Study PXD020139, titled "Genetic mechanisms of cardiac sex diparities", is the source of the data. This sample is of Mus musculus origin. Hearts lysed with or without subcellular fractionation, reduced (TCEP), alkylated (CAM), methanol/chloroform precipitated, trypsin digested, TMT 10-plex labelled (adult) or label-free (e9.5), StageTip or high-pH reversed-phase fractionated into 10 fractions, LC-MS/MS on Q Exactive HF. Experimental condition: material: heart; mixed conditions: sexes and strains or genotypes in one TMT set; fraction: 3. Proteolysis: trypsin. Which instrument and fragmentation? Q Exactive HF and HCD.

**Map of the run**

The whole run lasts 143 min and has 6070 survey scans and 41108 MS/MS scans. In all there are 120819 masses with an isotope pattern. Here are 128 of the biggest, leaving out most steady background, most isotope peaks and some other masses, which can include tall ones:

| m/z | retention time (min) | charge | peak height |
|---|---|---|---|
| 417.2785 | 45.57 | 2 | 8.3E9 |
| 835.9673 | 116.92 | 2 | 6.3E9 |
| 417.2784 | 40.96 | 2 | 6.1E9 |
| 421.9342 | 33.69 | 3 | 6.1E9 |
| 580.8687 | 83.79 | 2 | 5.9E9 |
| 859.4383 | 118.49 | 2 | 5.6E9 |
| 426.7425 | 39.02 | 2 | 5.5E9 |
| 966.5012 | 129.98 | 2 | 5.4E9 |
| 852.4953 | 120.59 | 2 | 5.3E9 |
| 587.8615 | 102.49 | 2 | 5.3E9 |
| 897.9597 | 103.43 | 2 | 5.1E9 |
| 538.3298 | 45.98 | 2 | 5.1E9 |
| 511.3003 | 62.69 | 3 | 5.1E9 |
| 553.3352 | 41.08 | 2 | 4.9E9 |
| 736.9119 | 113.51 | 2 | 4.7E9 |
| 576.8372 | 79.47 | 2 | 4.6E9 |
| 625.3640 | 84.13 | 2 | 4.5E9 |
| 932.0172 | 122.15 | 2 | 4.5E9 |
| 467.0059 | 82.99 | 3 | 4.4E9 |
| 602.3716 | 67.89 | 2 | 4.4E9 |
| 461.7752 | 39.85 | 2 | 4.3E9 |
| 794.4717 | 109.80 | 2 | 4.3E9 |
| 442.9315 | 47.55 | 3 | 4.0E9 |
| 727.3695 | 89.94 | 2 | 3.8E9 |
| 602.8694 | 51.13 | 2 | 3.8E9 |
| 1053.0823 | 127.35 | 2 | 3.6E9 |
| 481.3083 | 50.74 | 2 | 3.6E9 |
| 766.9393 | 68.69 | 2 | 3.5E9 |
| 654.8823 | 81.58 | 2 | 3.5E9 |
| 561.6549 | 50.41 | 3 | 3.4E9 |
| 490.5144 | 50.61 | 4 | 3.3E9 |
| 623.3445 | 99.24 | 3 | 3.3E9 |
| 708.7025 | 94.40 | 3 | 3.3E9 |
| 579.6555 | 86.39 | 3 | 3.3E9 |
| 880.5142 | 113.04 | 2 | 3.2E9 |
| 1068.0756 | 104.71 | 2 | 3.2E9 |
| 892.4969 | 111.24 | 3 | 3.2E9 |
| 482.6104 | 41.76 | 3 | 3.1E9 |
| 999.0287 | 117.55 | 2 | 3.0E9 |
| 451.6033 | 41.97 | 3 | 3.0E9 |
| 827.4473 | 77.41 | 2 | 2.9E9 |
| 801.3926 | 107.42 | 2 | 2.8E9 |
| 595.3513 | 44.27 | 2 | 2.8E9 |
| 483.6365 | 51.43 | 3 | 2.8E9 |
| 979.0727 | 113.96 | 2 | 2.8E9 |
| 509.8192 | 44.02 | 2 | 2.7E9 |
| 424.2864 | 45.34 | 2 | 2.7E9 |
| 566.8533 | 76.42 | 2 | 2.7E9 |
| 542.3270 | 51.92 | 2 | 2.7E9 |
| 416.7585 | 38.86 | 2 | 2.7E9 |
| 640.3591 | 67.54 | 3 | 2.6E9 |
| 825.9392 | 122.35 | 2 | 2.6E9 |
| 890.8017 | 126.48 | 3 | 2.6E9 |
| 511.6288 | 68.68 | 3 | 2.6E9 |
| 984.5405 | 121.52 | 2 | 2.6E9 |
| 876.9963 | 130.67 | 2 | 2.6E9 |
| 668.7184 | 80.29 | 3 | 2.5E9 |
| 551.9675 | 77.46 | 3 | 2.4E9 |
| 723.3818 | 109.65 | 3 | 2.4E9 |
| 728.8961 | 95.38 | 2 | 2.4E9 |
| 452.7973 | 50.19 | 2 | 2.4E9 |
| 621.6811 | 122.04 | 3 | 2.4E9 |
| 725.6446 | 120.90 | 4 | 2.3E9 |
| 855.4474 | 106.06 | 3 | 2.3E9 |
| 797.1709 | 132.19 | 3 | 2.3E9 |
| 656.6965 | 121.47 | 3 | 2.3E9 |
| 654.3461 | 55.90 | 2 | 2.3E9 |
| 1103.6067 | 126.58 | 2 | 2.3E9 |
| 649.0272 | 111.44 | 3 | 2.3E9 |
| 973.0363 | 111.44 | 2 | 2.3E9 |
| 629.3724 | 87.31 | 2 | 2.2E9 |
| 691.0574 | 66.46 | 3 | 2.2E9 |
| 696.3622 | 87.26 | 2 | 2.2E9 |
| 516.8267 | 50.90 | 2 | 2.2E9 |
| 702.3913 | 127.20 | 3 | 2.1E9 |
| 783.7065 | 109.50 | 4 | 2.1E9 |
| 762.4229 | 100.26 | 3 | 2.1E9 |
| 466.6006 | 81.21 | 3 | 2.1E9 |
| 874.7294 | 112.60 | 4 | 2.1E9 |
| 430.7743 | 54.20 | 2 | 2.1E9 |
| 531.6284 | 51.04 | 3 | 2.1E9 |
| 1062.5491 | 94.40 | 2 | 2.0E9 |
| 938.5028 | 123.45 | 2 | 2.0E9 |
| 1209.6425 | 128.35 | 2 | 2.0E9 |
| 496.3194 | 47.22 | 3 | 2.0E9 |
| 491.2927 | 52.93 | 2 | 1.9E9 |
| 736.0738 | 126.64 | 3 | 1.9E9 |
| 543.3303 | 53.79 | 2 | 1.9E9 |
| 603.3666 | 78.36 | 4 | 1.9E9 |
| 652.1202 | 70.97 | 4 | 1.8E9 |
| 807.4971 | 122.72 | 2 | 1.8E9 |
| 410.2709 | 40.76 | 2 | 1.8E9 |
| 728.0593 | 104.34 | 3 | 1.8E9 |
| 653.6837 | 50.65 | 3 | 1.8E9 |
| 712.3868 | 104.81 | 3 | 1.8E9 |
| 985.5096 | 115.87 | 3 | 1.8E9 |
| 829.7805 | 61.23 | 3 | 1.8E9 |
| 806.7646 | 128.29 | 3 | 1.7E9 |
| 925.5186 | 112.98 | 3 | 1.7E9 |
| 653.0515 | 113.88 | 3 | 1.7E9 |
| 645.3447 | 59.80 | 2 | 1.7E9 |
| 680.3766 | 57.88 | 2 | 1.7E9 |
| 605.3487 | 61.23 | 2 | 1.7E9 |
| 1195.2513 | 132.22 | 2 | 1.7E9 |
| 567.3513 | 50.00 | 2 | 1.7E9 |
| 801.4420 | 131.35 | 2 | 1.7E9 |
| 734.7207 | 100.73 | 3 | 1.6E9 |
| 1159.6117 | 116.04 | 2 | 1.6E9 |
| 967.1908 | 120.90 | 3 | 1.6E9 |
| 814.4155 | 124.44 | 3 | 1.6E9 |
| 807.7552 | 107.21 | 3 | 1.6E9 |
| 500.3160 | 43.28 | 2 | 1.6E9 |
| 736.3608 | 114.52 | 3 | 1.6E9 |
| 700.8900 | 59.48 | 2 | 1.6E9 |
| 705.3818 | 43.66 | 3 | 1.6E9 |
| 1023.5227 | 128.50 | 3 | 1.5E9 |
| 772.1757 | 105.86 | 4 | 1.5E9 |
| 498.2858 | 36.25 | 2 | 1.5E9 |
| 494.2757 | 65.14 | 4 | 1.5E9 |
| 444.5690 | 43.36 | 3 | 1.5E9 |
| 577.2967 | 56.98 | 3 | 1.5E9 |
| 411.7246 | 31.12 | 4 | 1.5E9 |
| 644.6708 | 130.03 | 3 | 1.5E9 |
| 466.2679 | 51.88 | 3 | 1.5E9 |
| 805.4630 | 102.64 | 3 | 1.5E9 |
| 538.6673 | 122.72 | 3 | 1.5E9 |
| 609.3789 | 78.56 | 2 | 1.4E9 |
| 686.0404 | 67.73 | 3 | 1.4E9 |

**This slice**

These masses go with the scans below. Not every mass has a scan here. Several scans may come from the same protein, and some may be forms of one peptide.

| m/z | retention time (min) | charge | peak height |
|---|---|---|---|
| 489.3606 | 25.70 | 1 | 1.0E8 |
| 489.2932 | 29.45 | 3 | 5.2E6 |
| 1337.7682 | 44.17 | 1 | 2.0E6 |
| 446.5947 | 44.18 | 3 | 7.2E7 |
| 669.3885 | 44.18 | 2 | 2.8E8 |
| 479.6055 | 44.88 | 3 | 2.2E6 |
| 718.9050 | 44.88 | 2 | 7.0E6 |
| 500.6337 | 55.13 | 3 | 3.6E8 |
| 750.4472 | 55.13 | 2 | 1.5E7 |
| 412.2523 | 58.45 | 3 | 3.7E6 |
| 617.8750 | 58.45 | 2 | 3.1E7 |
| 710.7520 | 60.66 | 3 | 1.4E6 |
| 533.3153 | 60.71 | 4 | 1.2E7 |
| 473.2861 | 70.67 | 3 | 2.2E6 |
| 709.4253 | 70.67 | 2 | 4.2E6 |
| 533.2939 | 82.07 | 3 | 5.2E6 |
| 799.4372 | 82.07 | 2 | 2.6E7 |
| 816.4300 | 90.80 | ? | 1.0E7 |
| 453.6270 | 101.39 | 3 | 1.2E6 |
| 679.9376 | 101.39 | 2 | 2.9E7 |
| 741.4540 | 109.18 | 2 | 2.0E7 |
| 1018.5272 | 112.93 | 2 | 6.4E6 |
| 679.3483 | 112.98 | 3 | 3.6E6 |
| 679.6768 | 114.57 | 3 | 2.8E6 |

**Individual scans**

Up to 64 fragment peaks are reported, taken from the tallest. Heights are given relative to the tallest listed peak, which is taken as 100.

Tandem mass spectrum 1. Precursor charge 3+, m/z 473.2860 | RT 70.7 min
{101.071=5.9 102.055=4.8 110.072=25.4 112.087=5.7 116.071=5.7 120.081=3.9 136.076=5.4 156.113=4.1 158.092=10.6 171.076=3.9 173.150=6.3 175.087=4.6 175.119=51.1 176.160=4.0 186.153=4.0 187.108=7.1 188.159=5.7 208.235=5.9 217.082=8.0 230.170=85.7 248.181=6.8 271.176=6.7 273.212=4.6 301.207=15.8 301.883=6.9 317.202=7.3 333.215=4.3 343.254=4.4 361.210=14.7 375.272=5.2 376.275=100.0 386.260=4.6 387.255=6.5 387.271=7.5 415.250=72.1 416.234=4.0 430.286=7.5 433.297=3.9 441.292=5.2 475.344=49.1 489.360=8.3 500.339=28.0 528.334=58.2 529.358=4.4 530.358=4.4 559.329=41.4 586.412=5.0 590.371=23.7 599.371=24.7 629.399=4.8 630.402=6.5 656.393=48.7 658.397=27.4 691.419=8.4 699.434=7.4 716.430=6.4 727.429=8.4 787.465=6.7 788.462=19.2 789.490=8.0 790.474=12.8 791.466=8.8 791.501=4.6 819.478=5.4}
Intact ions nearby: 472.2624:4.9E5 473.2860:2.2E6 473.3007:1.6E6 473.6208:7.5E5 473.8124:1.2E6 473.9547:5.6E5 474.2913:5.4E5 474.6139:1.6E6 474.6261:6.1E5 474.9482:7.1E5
Putative peptide: (+229.16)-ANIAGATDVK(+229.16)
Confidence in the match: 99%
Source protein: Titin (Ttn, A2ASS6)
Assigned peaks:
internal TD 217.082
cleaved tag 230.170
a1 273.212
b1 301.207
y1 376.275
a2 387.255
b2 415.250
y2 475.344
a3 500.339
b3 528.334
y9++ 559.329
y3 590.371
b4 599.371
b5 656.393
y4 691.419
a6 699.434
b6 727.429
y6 819.478

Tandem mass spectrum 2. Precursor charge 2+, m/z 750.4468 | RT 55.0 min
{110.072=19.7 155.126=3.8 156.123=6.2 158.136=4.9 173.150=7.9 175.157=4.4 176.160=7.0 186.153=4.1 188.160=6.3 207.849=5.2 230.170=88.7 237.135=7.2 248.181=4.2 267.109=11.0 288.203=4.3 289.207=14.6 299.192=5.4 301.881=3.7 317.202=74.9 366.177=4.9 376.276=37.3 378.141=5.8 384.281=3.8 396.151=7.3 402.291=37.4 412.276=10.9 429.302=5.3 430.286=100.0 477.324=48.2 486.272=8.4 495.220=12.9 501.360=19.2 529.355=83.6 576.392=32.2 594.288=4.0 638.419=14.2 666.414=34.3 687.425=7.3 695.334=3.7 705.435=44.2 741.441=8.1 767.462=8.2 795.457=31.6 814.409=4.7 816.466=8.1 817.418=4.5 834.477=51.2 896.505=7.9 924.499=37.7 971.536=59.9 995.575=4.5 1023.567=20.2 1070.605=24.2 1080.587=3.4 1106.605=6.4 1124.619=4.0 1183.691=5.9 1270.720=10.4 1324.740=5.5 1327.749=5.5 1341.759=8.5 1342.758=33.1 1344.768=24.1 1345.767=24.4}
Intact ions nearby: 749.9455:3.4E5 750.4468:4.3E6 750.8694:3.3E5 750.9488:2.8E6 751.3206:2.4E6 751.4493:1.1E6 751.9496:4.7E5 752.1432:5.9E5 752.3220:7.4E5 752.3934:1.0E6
Putative peptide: (+229.16)-SIVHEEVTK(+229.16)
Confidence in the match: 99%
Source protein: Titin (Ttn, A2ASS6)
Assigned peaks:
imm. H 110.072
cleaved tag 230.170
internal VH 237.135
internal HE 267.109
a1 289.207
b1 317.202
internal VHE 366.177
y1 376.276
internal HEE-H2O 378.141
internal HEE 396.151
a2 402.291
b2-H2O 412.276
b2 430.286
y2 477.324
y6++ 486.272
internal VHEE 495.220
a3 501.360
b3 529.355
y3 576.392
a4 638.419
b4 666.414
y4-H2O 687.425
y4 705.435
parent-H2O++ 741.441
a5 767.462
b5 795.457
y5-H2O 816.466
y5 834.477
a6 896.505
b6 924.499
y6 971.536
a7 995.575
b7 1023.567
y7 1070.605
b8-H2O 1106.605
b8 1124.619
y8 1183.691

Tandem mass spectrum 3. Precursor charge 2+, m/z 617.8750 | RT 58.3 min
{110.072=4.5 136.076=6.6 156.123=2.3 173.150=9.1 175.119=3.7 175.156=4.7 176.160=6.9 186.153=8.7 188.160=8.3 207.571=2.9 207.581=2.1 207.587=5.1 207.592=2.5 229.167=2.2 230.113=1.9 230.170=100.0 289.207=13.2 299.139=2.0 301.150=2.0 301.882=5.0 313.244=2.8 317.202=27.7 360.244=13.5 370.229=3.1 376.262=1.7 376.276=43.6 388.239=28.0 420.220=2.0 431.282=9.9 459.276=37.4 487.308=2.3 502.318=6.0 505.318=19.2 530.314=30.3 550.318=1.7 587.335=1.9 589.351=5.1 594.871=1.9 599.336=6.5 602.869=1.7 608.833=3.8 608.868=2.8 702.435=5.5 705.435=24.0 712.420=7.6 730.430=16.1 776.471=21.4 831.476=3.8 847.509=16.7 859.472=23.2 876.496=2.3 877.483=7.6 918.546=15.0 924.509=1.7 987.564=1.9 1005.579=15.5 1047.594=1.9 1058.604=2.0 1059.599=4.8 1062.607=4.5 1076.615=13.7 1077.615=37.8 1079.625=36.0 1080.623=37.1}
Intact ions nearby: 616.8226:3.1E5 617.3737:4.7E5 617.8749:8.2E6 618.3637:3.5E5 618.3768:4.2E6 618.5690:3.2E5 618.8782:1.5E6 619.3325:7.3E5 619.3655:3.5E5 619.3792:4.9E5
Putative peptide: (+229.16)-SAAASLEK(+229.16)
Confidence in the match: 99%
Source protein: Titin (Ttn, A2ASS6)
Assigned peaks:
internal AAS 230.113
cleaved tag 230.170
a1 289.207
internal AAAS 301.150
b1 317.202
a2 360.244
b2-H2O 370.229
y1 376.276
b2 388.239
a3 431.282
b3 459.276
y2-H2O 487.308
a4 502.318
y2 505.318
b4 530.314
b5-H2O 599.336
parent-H2O++ 608.868
a6 702.435
y4 705.435
b6-H2O 712.420
b6 730.430
y5 776.471
a7 831.476
y6 847.509
b7 859.472
y7 918.546

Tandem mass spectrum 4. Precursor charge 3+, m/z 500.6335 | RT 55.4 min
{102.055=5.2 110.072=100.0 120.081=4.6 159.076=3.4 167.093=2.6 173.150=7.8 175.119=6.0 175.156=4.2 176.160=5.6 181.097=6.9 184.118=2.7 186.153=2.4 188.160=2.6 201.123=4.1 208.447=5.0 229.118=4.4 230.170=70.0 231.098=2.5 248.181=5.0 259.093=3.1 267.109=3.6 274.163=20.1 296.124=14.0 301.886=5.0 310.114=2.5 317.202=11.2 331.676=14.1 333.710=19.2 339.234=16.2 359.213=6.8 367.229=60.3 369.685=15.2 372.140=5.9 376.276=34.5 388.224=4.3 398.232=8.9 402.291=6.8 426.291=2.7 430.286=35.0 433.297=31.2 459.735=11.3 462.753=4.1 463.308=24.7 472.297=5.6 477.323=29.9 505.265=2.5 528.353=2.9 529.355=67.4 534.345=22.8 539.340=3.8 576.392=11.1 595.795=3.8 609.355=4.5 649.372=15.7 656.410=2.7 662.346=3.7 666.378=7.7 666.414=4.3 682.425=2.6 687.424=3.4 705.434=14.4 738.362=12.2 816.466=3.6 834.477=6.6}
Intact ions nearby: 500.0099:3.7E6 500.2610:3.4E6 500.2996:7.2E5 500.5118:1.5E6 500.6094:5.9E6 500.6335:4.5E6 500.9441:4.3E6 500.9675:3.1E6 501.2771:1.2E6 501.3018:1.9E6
The same neutral mass as scan 2, in a different charge state and at about the same time. Recurring here: that scan's b2, b3, b4, y1, y2, y3, y4 and y5.
Putative peptide: (+229.16)-SIVHEEVTK(+229.16)
Confidence in the match: 99%
Source protein: Titin (Ttn, A2ASS6)
Assigned peaks:
imm. E 102.055
imm. H 110.072
internal VT 201.123
internal EV 229.118
cleaved tag 230.170
internal EE-CO 231.098
internal EE 259.093
internal HE 267.109
b1 317.202
b4++ 333.710
y1 376.276
b5++ 398.232
a2 402.291
b2 430.286
b6++ 462.753
y2 477.323
b3 529.355
y3 576.392
b4 666.414
y4-H2O 687.424
y4 705.434
y5-H2O 816.466
y5 834.477

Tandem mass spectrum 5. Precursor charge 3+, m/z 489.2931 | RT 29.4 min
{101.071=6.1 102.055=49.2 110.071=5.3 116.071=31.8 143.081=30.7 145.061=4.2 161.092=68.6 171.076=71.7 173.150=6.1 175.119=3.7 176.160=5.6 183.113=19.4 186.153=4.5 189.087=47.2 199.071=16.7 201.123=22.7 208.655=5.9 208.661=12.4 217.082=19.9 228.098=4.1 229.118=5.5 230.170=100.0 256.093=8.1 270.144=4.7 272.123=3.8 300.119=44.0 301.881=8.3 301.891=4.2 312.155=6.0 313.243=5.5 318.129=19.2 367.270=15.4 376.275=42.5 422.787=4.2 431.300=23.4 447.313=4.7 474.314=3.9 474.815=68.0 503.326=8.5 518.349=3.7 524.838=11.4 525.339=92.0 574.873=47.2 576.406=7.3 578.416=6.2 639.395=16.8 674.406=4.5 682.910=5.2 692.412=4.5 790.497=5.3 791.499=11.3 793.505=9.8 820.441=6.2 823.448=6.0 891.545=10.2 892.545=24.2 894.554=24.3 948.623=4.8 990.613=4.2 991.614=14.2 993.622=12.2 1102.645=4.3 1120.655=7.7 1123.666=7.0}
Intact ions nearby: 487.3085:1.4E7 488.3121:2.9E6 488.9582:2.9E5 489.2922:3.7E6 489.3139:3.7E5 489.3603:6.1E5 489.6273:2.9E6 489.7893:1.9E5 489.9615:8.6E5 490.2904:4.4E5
Putative peptide: TSEVTSQK(+229.16)K(+229.16)
Confidence in the match: 99%
Source protein: Titin (Ttn, A2ASS6)
Assigned peaks:
imm. Q 101.071
imm. E 102.055
a2 161.092
b2-H2O 171.076
internal VT-H2O 183.113
b2 189.087
internal SE-H2O 199.071
internal VT 201.123
internal SE 217.082
internal EV 229.118
cleaved tag 230.170
b3-H2O 300.119
b3 318.129
y2++ 367.270
y1 376.275
y3-NH3++ 422.787
y3++ 431.300
y4++ 474.815
y5++ 525.339
y6++ 574.873
y7++ 639.395
internal TSQK(+229.16) 674.406
y8++ 682.910
y4 948.623

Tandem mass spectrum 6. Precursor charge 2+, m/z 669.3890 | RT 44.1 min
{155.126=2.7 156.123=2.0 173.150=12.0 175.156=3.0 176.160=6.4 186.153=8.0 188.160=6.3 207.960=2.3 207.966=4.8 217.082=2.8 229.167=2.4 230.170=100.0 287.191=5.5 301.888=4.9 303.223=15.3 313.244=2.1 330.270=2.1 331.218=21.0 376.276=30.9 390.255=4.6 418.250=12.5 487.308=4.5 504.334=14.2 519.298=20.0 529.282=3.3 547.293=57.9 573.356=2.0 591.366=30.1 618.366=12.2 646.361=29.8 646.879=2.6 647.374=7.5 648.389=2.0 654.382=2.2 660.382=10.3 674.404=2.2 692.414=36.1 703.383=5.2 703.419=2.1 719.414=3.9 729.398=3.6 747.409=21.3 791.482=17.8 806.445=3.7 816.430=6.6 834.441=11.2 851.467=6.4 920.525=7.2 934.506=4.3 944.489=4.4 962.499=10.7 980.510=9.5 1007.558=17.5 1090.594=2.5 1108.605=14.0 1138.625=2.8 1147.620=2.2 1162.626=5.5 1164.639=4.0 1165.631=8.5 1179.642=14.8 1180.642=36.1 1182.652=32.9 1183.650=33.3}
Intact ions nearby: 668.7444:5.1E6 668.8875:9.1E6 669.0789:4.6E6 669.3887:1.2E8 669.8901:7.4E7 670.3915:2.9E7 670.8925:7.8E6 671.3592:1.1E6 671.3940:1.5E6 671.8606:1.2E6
Putative peptide: (+229.16)-TSEVTSQK(+229.16)
Confidence in the match: 99%
Source protein: Titin (Ttn, A2ASS6) (or a close relative)
Assigned peaks:
internal SE 217.082
cleaved tag 230.170
a1 303.223
b1 331.218
y1 376.276
a2 390.255
b2 418.250
y2-NH3 487.308
y2 504.334
a3 519.298
b3-H2O 529.282
b3 547.293
y3-H2O 573.356
y3 591.366
a4 618.366
b4 646.361
parent-H2O++ 660.382
y4-H2O 674.404
y4 692.414
a5 719.414
b5-H2O 729.398
b5 747.409
y5 791.482
a6 806.445
b6-H2O 816.430
b6 834.441
y6 920.525
a7 934.506
b7-H2O 944.489
b7 962.499
y7 1007.558

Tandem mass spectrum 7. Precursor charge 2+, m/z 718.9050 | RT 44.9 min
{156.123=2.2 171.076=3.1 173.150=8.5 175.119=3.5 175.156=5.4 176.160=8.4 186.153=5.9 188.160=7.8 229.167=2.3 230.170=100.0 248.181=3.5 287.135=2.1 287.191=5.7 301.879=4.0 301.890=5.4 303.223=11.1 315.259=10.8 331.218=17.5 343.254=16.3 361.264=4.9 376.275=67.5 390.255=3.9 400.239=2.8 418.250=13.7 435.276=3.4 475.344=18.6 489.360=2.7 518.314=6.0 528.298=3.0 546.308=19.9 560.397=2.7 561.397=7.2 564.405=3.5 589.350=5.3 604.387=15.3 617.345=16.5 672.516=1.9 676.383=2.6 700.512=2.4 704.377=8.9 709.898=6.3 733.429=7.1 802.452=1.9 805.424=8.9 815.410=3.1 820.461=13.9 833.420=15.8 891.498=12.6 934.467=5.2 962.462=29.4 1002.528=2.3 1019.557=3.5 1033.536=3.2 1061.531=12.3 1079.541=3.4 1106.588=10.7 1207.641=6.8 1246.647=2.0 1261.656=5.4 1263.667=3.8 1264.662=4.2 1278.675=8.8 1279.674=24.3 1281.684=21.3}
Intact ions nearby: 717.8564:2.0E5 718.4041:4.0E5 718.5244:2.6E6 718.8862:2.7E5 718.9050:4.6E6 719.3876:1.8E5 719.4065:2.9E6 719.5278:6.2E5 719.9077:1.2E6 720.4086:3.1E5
Putative peptide: (+229.16)-TSQASEEVK(+229.16)
Confidence in the match: 99%
Source protein: Titin (Ttn, A2ASS6)
Assigned peaks:
cleaved tag 230.170
internal SQA 287.135
a1 303.223
b1 331.218
y1 376.275
a2 390.255
b2-H2O 400.239
b2 418.250
y2 475.344
a3 518.314
b3-H2O 528.298
b3 546.308
a4 589.350
y3 604.387
b4 617.345
a5 676.383
b5 704.377
parent-H2O++ 709.898
y4 733.429
y5-H2O 802.452
a6 805.424
b6-H2O 815.410
y5 820.461
b6 833.420
y6 891.498
a7 934.467
b7 962.462
y7-NH3 1002.528
y7 1019.557
a8 1033.536
b8 1061.531
y8 1106.588

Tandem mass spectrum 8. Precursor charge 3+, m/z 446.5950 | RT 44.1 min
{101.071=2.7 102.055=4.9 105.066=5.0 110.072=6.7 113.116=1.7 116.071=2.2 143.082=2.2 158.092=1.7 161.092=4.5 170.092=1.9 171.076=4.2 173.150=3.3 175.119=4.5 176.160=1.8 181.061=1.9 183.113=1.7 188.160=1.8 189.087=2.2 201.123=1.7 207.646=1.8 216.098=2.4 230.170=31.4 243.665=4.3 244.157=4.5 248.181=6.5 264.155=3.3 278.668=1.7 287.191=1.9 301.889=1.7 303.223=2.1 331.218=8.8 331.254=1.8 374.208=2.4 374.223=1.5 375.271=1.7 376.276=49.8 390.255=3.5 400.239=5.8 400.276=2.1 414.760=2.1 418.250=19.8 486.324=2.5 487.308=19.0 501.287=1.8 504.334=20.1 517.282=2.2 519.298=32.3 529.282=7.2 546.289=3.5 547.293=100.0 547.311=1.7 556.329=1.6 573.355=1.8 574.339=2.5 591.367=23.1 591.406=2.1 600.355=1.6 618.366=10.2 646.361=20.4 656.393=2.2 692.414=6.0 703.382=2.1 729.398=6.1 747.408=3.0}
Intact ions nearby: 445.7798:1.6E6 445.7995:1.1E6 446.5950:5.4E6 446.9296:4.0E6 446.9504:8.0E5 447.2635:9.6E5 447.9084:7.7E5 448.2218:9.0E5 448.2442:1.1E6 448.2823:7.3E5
Same neutral mass as scan 6, at another charge and at about the same time. Shared peaks include scan 6's b2, b3, b4, b5, y1, y2, y3 and y4.
Putative peptide: (+229.16)-TSEVTSQK(+229.16)
Confidence in the match: 99%
Source protein: Titin (Ttn, A2ASS6) (or a close relative)
Assigned peaks:
imm. Q 101.071
imm. E 102.055
internal TS-CO 161.092
internal TS-H2O 171.076
internal VT-H2O 183.113
internal TS 189.087
internal VT 201.123
internal SQ 216.098
cleaved tag 230.170
y2-NH3++ 244.157
a1 303.223
b1 331.218
y1 376.276
a2 390.255
b2-H2O 400.239
b2 418.250
y2-H2O 486.324
y2-NH3 487.308
y2 504.334
a3 519.298
b3-H2O 529.282
b3 547.293
y3-H2O 573.355
y3-NH3 574.339
y3 591.367
a4 618.366
b4 646.361
y4 692.414
b5-H2O 729.398
b5 747.408

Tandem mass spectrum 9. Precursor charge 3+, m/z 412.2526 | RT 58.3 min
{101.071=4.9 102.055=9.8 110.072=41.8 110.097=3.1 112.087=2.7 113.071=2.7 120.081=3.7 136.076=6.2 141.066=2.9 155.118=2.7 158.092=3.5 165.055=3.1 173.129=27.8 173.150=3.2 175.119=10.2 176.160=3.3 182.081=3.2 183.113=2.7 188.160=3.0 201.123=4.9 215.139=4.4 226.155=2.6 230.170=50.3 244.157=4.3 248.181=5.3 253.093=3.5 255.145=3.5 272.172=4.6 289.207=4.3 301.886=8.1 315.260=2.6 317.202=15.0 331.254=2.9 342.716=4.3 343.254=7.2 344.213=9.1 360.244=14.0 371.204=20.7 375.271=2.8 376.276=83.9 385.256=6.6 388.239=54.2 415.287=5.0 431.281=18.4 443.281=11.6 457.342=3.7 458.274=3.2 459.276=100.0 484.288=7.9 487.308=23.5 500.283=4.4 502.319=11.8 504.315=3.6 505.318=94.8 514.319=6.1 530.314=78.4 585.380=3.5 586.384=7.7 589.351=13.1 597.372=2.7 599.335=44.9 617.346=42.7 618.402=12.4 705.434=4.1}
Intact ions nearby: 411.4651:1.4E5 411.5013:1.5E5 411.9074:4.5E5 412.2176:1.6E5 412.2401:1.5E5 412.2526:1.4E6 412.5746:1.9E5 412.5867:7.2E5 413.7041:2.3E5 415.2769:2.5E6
The same neutral mass as scan 3, in a different charge state and at about the same time. Shared peaks include scan 3's b1, b2, b3, b4, y1, y2 and y4.
Putative peptide: (+229.16)-SAAASLEK(+229.16)
Confidence in the match: 99%
Source protein: Titin (Ttn, A2ASS6)
Assigned peaks:
imm. E 102.055
internal SL-CO 173.129
internal SL-H2O 183.113
internal SL 201.123
cleaved tag 230.170
y2-H2O++ 244.157
a1 289.207
b1 317.202
y4-H2O++ 344.213
a2 360.244
y1 376.276
b2 388.239
a3 431.281
b3 459.276
y2-H2O 487.308
a4 502.319
y2 505.318
b4 530.314
a5 589.351
b5-H2O 599.335
b5 617.346
y3 618.402
y4 705.434

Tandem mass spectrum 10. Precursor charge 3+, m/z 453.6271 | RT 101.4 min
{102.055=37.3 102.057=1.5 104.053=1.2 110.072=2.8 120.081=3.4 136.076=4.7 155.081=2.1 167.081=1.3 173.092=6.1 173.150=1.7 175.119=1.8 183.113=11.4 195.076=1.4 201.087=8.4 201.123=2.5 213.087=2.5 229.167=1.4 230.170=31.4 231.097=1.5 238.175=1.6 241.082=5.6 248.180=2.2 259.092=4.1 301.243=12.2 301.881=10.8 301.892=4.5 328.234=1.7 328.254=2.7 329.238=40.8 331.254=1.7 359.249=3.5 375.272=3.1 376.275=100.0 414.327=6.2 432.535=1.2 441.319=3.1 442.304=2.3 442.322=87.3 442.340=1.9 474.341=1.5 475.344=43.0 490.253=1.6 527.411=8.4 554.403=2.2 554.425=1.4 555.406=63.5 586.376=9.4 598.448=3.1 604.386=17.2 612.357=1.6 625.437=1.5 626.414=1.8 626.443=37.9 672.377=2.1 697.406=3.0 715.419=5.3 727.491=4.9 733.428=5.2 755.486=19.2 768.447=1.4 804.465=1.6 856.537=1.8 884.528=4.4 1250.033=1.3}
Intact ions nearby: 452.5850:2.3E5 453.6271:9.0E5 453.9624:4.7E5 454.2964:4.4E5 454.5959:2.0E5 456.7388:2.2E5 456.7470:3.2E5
Putative peptide: (+229.16)-VLIAEEVK(+229.16)
Confidence in the match: 99%
Source protein: Titin (Ttn, A2ASS6)
Assigned peaks:
imm. E 102.055
internal AE-CO 173.092
internal AE 201.087
cleaved tag 230.170
internal EE-CO 231.097
y2++ 238.175
internal EE-H2O 241.082
internal EE 259.092
a1 301.243
b1 329.238
y1-NH3 359.249
y1 376.275
a2 414.327
b2 442.322
y2 475.344
a3 527.411
b3 555.406
y3-H2O 586.376
a4 598.448
y3 604.386
b4 626.443
y4-H2O 715.419
a5 727.491
y4 733.428
b5 755.486
y5 804.465
a6 856.537
b6 884.528

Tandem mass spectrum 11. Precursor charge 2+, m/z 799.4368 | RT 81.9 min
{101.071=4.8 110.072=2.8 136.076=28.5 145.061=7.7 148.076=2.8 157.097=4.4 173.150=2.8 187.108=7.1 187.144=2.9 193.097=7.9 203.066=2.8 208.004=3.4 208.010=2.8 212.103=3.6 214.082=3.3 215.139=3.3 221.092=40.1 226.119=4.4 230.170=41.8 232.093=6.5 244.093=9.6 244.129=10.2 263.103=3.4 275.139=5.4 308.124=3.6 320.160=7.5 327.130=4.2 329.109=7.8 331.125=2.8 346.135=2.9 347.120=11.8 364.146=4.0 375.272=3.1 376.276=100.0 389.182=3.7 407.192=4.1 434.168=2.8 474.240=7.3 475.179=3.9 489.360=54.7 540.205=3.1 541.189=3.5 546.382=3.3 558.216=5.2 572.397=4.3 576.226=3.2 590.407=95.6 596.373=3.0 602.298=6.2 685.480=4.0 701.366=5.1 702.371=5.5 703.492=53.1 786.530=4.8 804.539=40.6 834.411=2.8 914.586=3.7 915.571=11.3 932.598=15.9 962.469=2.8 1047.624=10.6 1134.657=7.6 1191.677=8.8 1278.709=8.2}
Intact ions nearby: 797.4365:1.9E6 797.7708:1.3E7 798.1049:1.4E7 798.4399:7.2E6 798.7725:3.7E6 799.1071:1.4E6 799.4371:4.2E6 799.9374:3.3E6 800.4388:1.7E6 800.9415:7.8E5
Putative peptide: YGVSGSDQTLTIK(+229.16)
Confidence in the match: 99%
Source protein: Titin (Ttn, A2ASS6)
Assigned peaks:
imm. Q 101.071
imm. Y 136.076
internal SG 145.061
internal GV 157.097
internal VS 187.108
internal TL-CO 187.144
a2 193.097
internal SD 203.066
internal SGS-H2O 214.082
internal TL 215.139
b2 221.092
internal GVS-H2O 226.119
cleaved tag 230.170
internal SGS 232.093
internal DQ 244.093
internal GVS 244.129
b3 320.160
internal SDQ 331.125
internal SGSD 347.120
y1 376.276
b4-H2O 389.182
b4 407.192
y2 489.360
y3-H2O 572.397
y3 590.407
y4-H2O 685.480
y4 703.492
y5-H2O 786.530
y5 804.539
y6-H2O 914.586
y6-NH3 915.571
y6 932.598
y7 1047.624
y8 1134.657
y9 1191.677
y10 1278.709

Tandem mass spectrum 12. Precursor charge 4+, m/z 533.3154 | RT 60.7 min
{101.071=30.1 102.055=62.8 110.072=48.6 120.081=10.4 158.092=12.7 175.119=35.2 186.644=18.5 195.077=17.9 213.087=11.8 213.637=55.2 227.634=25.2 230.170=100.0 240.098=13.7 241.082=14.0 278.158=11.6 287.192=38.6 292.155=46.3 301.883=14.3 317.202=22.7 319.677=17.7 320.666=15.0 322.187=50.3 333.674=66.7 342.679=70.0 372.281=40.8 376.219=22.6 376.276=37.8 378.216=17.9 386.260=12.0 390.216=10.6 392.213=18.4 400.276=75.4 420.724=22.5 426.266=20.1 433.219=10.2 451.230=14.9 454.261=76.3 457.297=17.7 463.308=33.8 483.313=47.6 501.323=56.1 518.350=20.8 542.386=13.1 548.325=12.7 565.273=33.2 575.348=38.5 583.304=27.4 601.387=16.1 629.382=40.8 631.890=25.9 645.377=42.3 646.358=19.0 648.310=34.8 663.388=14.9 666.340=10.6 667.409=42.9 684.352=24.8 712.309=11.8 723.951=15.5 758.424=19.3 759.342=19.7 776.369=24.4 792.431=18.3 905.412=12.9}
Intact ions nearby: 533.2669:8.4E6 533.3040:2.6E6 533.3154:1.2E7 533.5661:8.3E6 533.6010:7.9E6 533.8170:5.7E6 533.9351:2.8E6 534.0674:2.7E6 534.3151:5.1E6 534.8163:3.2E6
Putative peptide: (+229.16)-SHETLAIK(+229.16)EEASK(+229.16)
Confidence in the match: 99%
Source protein: Titin (Ttn, A2ASS6)
Assigned peaks:
imm. E 102.055
imm. H 110.072
b2++ 227.634
cleaved tag 230.170
b3++ 292.155
b1 317.202
b4-H2O++ 333.674
b4++ 342.679
y1 376.276
b5-H2O++ 390.216
a2 426.266
b2 454.261
y2 463.308
internal AIK(+229.16) 542.386
y6++ 575.348
b3 583.304
y7++ 631.890
y4-H2O 645.377
y4-NH3 646.358
y4 663.388
b4-H2O 666.340
y8++ 667.409
b4 684.352
y9++ 723.951
y5 792.431

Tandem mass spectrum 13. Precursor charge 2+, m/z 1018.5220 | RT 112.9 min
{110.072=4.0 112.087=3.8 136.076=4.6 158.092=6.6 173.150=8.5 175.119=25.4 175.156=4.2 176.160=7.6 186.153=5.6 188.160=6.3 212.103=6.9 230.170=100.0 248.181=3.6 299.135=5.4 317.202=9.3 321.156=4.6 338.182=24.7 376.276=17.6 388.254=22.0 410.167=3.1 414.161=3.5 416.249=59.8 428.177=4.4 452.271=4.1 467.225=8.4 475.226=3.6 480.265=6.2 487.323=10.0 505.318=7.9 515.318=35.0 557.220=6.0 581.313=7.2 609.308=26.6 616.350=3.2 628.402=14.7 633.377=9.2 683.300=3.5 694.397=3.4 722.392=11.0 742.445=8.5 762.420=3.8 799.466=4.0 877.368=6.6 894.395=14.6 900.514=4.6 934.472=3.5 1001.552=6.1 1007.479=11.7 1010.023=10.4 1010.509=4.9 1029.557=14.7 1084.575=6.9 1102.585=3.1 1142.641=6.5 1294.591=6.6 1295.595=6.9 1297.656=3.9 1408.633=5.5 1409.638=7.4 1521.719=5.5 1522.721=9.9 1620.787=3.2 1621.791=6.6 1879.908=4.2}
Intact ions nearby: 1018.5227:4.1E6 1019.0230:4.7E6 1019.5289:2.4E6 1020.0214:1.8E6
Putative peptide: (+229.16)-WVLNGTELPNSEEYR
Confidence in the match: 99%
Source protein: Titin (Ttn, A2ASS6)
Assigned peaks:
imm. R-NH3 112.087
imm. Y 136.076
y1-NH3 158.092
y1 175.119
internal PN 212.103
cleaved tag 230.170
internal PNS 299.135
y2-NH3 321.156
y2 338.182
a1 388.254
b1 416.249
internal PNSE 428.177
y3 467.225
a2 487.323
b2 515.318
internal PNSEE 557.220
b3 628.402
y5 683.300
b4 742.445
b5 799.466
y7-NH3 877.368
y7 894.395
b6 900.514
y8 1007.479
b7 1029.557
b8 1142.641
y11 1294.591
y11 isotope 1295.595
y12 1408.633
y12 isotope 1409.638
y13 1521.719
y13 isotope 1522.721
y14 1620.787

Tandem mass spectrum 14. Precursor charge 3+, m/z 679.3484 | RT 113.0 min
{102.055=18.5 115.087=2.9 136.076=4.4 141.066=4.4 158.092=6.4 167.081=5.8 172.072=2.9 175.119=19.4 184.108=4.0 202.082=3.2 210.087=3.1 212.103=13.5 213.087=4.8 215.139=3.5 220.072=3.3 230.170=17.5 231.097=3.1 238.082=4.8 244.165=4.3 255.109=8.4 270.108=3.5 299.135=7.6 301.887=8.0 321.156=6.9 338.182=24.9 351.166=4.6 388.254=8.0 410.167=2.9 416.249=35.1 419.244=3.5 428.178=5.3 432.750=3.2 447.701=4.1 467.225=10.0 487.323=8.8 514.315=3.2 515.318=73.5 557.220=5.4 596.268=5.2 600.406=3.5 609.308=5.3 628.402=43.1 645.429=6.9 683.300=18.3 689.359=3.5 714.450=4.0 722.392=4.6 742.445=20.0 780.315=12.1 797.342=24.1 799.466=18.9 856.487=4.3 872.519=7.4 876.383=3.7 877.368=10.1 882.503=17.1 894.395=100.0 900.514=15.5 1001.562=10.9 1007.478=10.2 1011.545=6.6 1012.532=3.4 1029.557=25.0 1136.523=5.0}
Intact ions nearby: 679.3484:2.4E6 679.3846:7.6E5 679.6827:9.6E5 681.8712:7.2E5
Same neutral mass as scan 13, at another charge and at about the same time. The peaks in common include that scan's b6, b7, y1, y2, y3, y5, y7 and y8.
Putative peptide: (+229.16)-WVLNGTELPNSEEYR
Confidence in the match: 99%
Source protein: Titin (Ttn, A2ASS6)
Assigned peaks:
imm. E 102.055
imm. Y 136.076
y1-NH3 158.092
internal NG 172.072
y1 175.119
internal PN-CO 184.108
internal NS 202.082
internal PN 212.103
internal TE-H2O 213.087
cleaved tag 230.170
internal TE 231.097
internal PNS 299.135
y2-NH3 321.156
y2 338.182
a1 388.254
b1 416.249
internal PNSE 428.178
y7++ 447.701
y3 467.225
a2 487.323
b2 515.318
internal PNSEE 557.220
y4 596.268
a3 600.406
b3 628.402
y5 683.300
a4 714.450
b4 742.445
y6-NH3 780.315
y6 797.342
b5 799.466
a6 872.519
y7-H2O 876.383
y7-NH3 877.368
b6-H2O 882.503
y7 894.395
b6 900.514
a7 1001.562
y8 1007.478
b7-H2O 1011.545
b7-NH3 1012.532
b7 1029.557
y9 1136.523

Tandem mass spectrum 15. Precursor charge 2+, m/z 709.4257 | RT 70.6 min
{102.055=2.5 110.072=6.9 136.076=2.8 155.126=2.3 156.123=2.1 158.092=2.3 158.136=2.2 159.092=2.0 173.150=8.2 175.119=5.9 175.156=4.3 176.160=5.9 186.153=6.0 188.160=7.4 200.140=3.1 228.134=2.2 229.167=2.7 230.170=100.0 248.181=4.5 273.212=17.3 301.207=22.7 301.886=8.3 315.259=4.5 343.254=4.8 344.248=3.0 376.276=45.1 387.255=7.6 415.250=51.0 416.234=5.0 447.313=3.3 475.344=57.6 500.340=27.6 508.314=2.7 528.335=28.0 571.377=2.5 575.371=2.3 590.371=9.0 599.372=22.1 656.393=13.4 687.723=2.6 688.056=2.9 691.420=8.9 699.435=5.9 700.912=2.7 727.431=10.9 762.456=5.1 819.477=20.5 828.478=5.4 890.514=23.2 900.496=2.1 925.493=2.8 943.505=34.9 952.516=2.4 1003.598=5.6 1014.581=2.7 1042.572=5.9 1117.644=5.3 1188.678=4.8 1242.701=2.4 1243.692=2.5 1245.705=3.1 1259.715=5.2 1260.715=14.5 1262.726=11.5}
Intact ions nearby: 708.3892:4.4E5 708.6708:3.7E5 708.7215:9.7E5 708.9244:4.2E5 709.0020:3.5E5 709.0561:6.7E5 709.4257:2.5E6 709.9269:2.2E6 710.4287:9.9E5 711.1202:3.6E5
The same neutral mass as scan 1, at another charge and at about the same time. Recurring here: scan 1's b4, b5, b6, y1, y2, y3, y4 and y6.
Putative peptide: (+229.16)-ANIAGATDVK(+229.16)
Confidence in the match: 99%
Source protein: Titin (Ttn, A2ASS6)
Assigned peaks:
internal NI-CO 200.140
internal NI 228.134
cleaved tag 230.170
a1 273.212
b1 301.207
y1 376.276
a2 387.255
b2 415.250
y2 475.344
a3 500.340
b3 528.335
a4 571.377
y3 590.371
b4 599.372
b5 656.393
y4 691.420
a6 699.435
parent-NH3++ 700.912
b6 727.431
y5 762.456
y6 819.477
b7 828.478
y7 890.514
b8-H2O 925.493
b8 943.505
y8 1003.598
a9 1014.581
b9 1042.572
y9 1117.644

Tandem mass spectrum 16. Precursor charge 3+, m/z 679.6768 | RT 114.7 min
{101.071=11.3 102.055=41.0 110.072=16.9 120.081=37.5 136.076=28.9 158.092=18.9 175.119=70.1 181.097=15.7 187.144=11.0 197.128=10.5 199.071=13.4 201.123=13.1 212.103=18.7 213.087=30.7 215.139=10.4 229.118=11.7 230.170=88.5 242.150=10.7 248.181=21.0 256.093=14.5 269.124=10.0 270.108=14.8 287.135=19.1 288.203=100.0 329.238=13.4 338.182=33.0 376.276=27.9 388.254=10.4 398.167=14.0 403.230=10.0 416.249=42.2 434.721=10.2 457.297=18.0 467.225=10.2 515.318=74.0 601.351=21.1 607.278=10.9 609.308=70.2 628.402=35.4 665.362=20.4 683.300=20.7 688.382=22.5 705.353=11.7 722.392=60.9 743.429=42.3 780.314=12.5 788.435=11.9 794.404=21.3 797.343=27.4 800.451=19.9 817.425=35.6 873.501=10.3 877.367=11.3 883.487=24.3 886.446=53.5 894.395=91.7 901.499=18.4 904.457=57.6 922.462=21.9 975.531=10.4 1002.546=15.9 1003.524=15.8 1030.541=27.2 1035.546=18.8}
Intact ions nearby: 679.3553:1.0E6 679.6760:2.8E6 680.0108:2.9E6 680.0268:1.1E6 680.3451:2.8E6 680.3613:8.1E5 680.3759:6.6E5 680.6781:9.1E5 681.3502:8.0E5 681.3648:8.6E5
Relative to scan 13, this peptide measures about 0.98 Da heavier. Shared peaks include scan 13's b1, b2, b3, y1, y2, y3, y5 and y7. Shifted by that mass: that scan's b4 to 743.429, b5 to 800.451, b6 to 901.499, b7 to 1030.541.
Putative peptide: (+229.16)-WVLN(+0.98)GTELPNSEEYR
Confidence in the match: 99%
Source protein: Titin (Ttn, A2ASS6)
Assigned peaks:
imm. E 102.055
imm. Y 136.076
y1-NH3 158.092
y1 175.119
cleaved tag 230.170
y2 338.182
a1 388.254
b1 416.249
y3 467.225
b2 515.318
b3 628.402
y5 683.300
b4 743.429
y6-NH3 780.314
y6 797.343
b5 800.451
a6 873.501
y7-NH3 877.367
b6-H2O 883.487
y7 894.395
b6 901.499
a7 1002.546
b7 1030.541

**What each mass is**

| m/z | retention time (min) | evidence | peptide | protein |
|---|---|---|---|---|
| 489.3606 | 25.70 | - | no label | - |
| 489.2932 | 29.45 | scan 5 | TSEVTSQK(+229.16)K(+229.16) | Ttn |
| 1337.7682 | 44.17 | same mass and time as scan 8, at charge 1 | (+229.16)-TSEVTSQK(+229.16) | Ttn (or a close relative) |
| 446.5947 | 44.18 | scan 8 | (+229.16)-TSEVTSQK(+229.16) | Ttn (or a close relative) |
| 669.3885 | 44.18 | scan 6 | (+229.16)-TSEVTSQK(+229.16) | Ttn (or a close relative) |
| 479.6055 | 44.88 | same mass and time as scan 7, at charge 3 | (+229.16)-TSQASEEVK(+229.16) | Ttn |
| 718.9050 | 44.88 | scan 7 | (+229.16)-TSQASEEVK(+229.16) | Ttn |
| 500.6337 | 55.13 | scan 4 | (+229.16)-SIVHEEVTK(+229.16) | Ttn |
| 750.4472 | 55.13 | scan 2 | (+229.16)-SIVHEEVTK(+229.16) | Ttn |
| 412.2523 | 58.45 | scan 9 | (+229.16)-SAAASLEK(+229.16) | Ttn |
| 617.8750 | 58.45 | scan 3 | (+229.16)-SAAASLEK(+229.16) | Ttn |
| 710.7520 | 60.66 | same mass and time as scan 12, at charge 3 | (+229.16)-SHETLAIK(+229.16)EEASK(+229.16) | Ttn |
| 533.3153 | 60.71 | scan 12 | (+229.16)-SHETLAIK(+229.16)EEASK(+229.16) | Ttn |
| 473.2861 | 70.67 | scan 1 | (+229.16)-ANIAGATDVK(+229.16) | Ttn |
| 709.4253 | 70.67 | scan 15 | (+229.16)-ANIAGATDVK(+229.16) | Ttn |
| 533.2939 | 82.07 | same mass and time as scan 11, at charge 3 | YGVSGSDQTLTIK(+229.16) | Ttn |
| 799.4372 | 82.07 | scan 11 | YGVSGSDQTLTIK(+229.16) | Ttn |
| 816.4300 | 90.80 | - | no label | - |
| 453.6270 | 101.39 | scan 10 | (+229.16)-VLIAEEVK(+229.16) | Ttn |
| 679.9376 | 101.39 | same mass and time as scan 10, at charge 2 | (+229.16)-VLIAEEVK(+229.16) | Ttn |
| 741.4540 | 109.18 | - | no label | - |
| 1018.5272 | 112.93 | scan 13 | (+229.16)-WVLNGTELPNSEEYR | Ttn |
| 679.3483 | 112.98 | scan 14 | (+229.16)-WVLNGTELPNSEEYR | Ttn |
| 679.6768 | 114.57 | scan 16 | (+229.16)-WVLN(+0.98)GTELPNSEEYR | Ttn |

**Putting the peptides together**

- Scans 1, 2, 3, 4, 5, 6, 7, 8, 9, 10, 11, 12, 13, 14, 15 and 16: 10 peptides of Titin (Ttn, A2ASS6). These scans cover residues 34746-34754, 34778-34798, 34800-34825 and 34849-34886 of its 35213 residues. 1 of the peptides could also come from a close relative.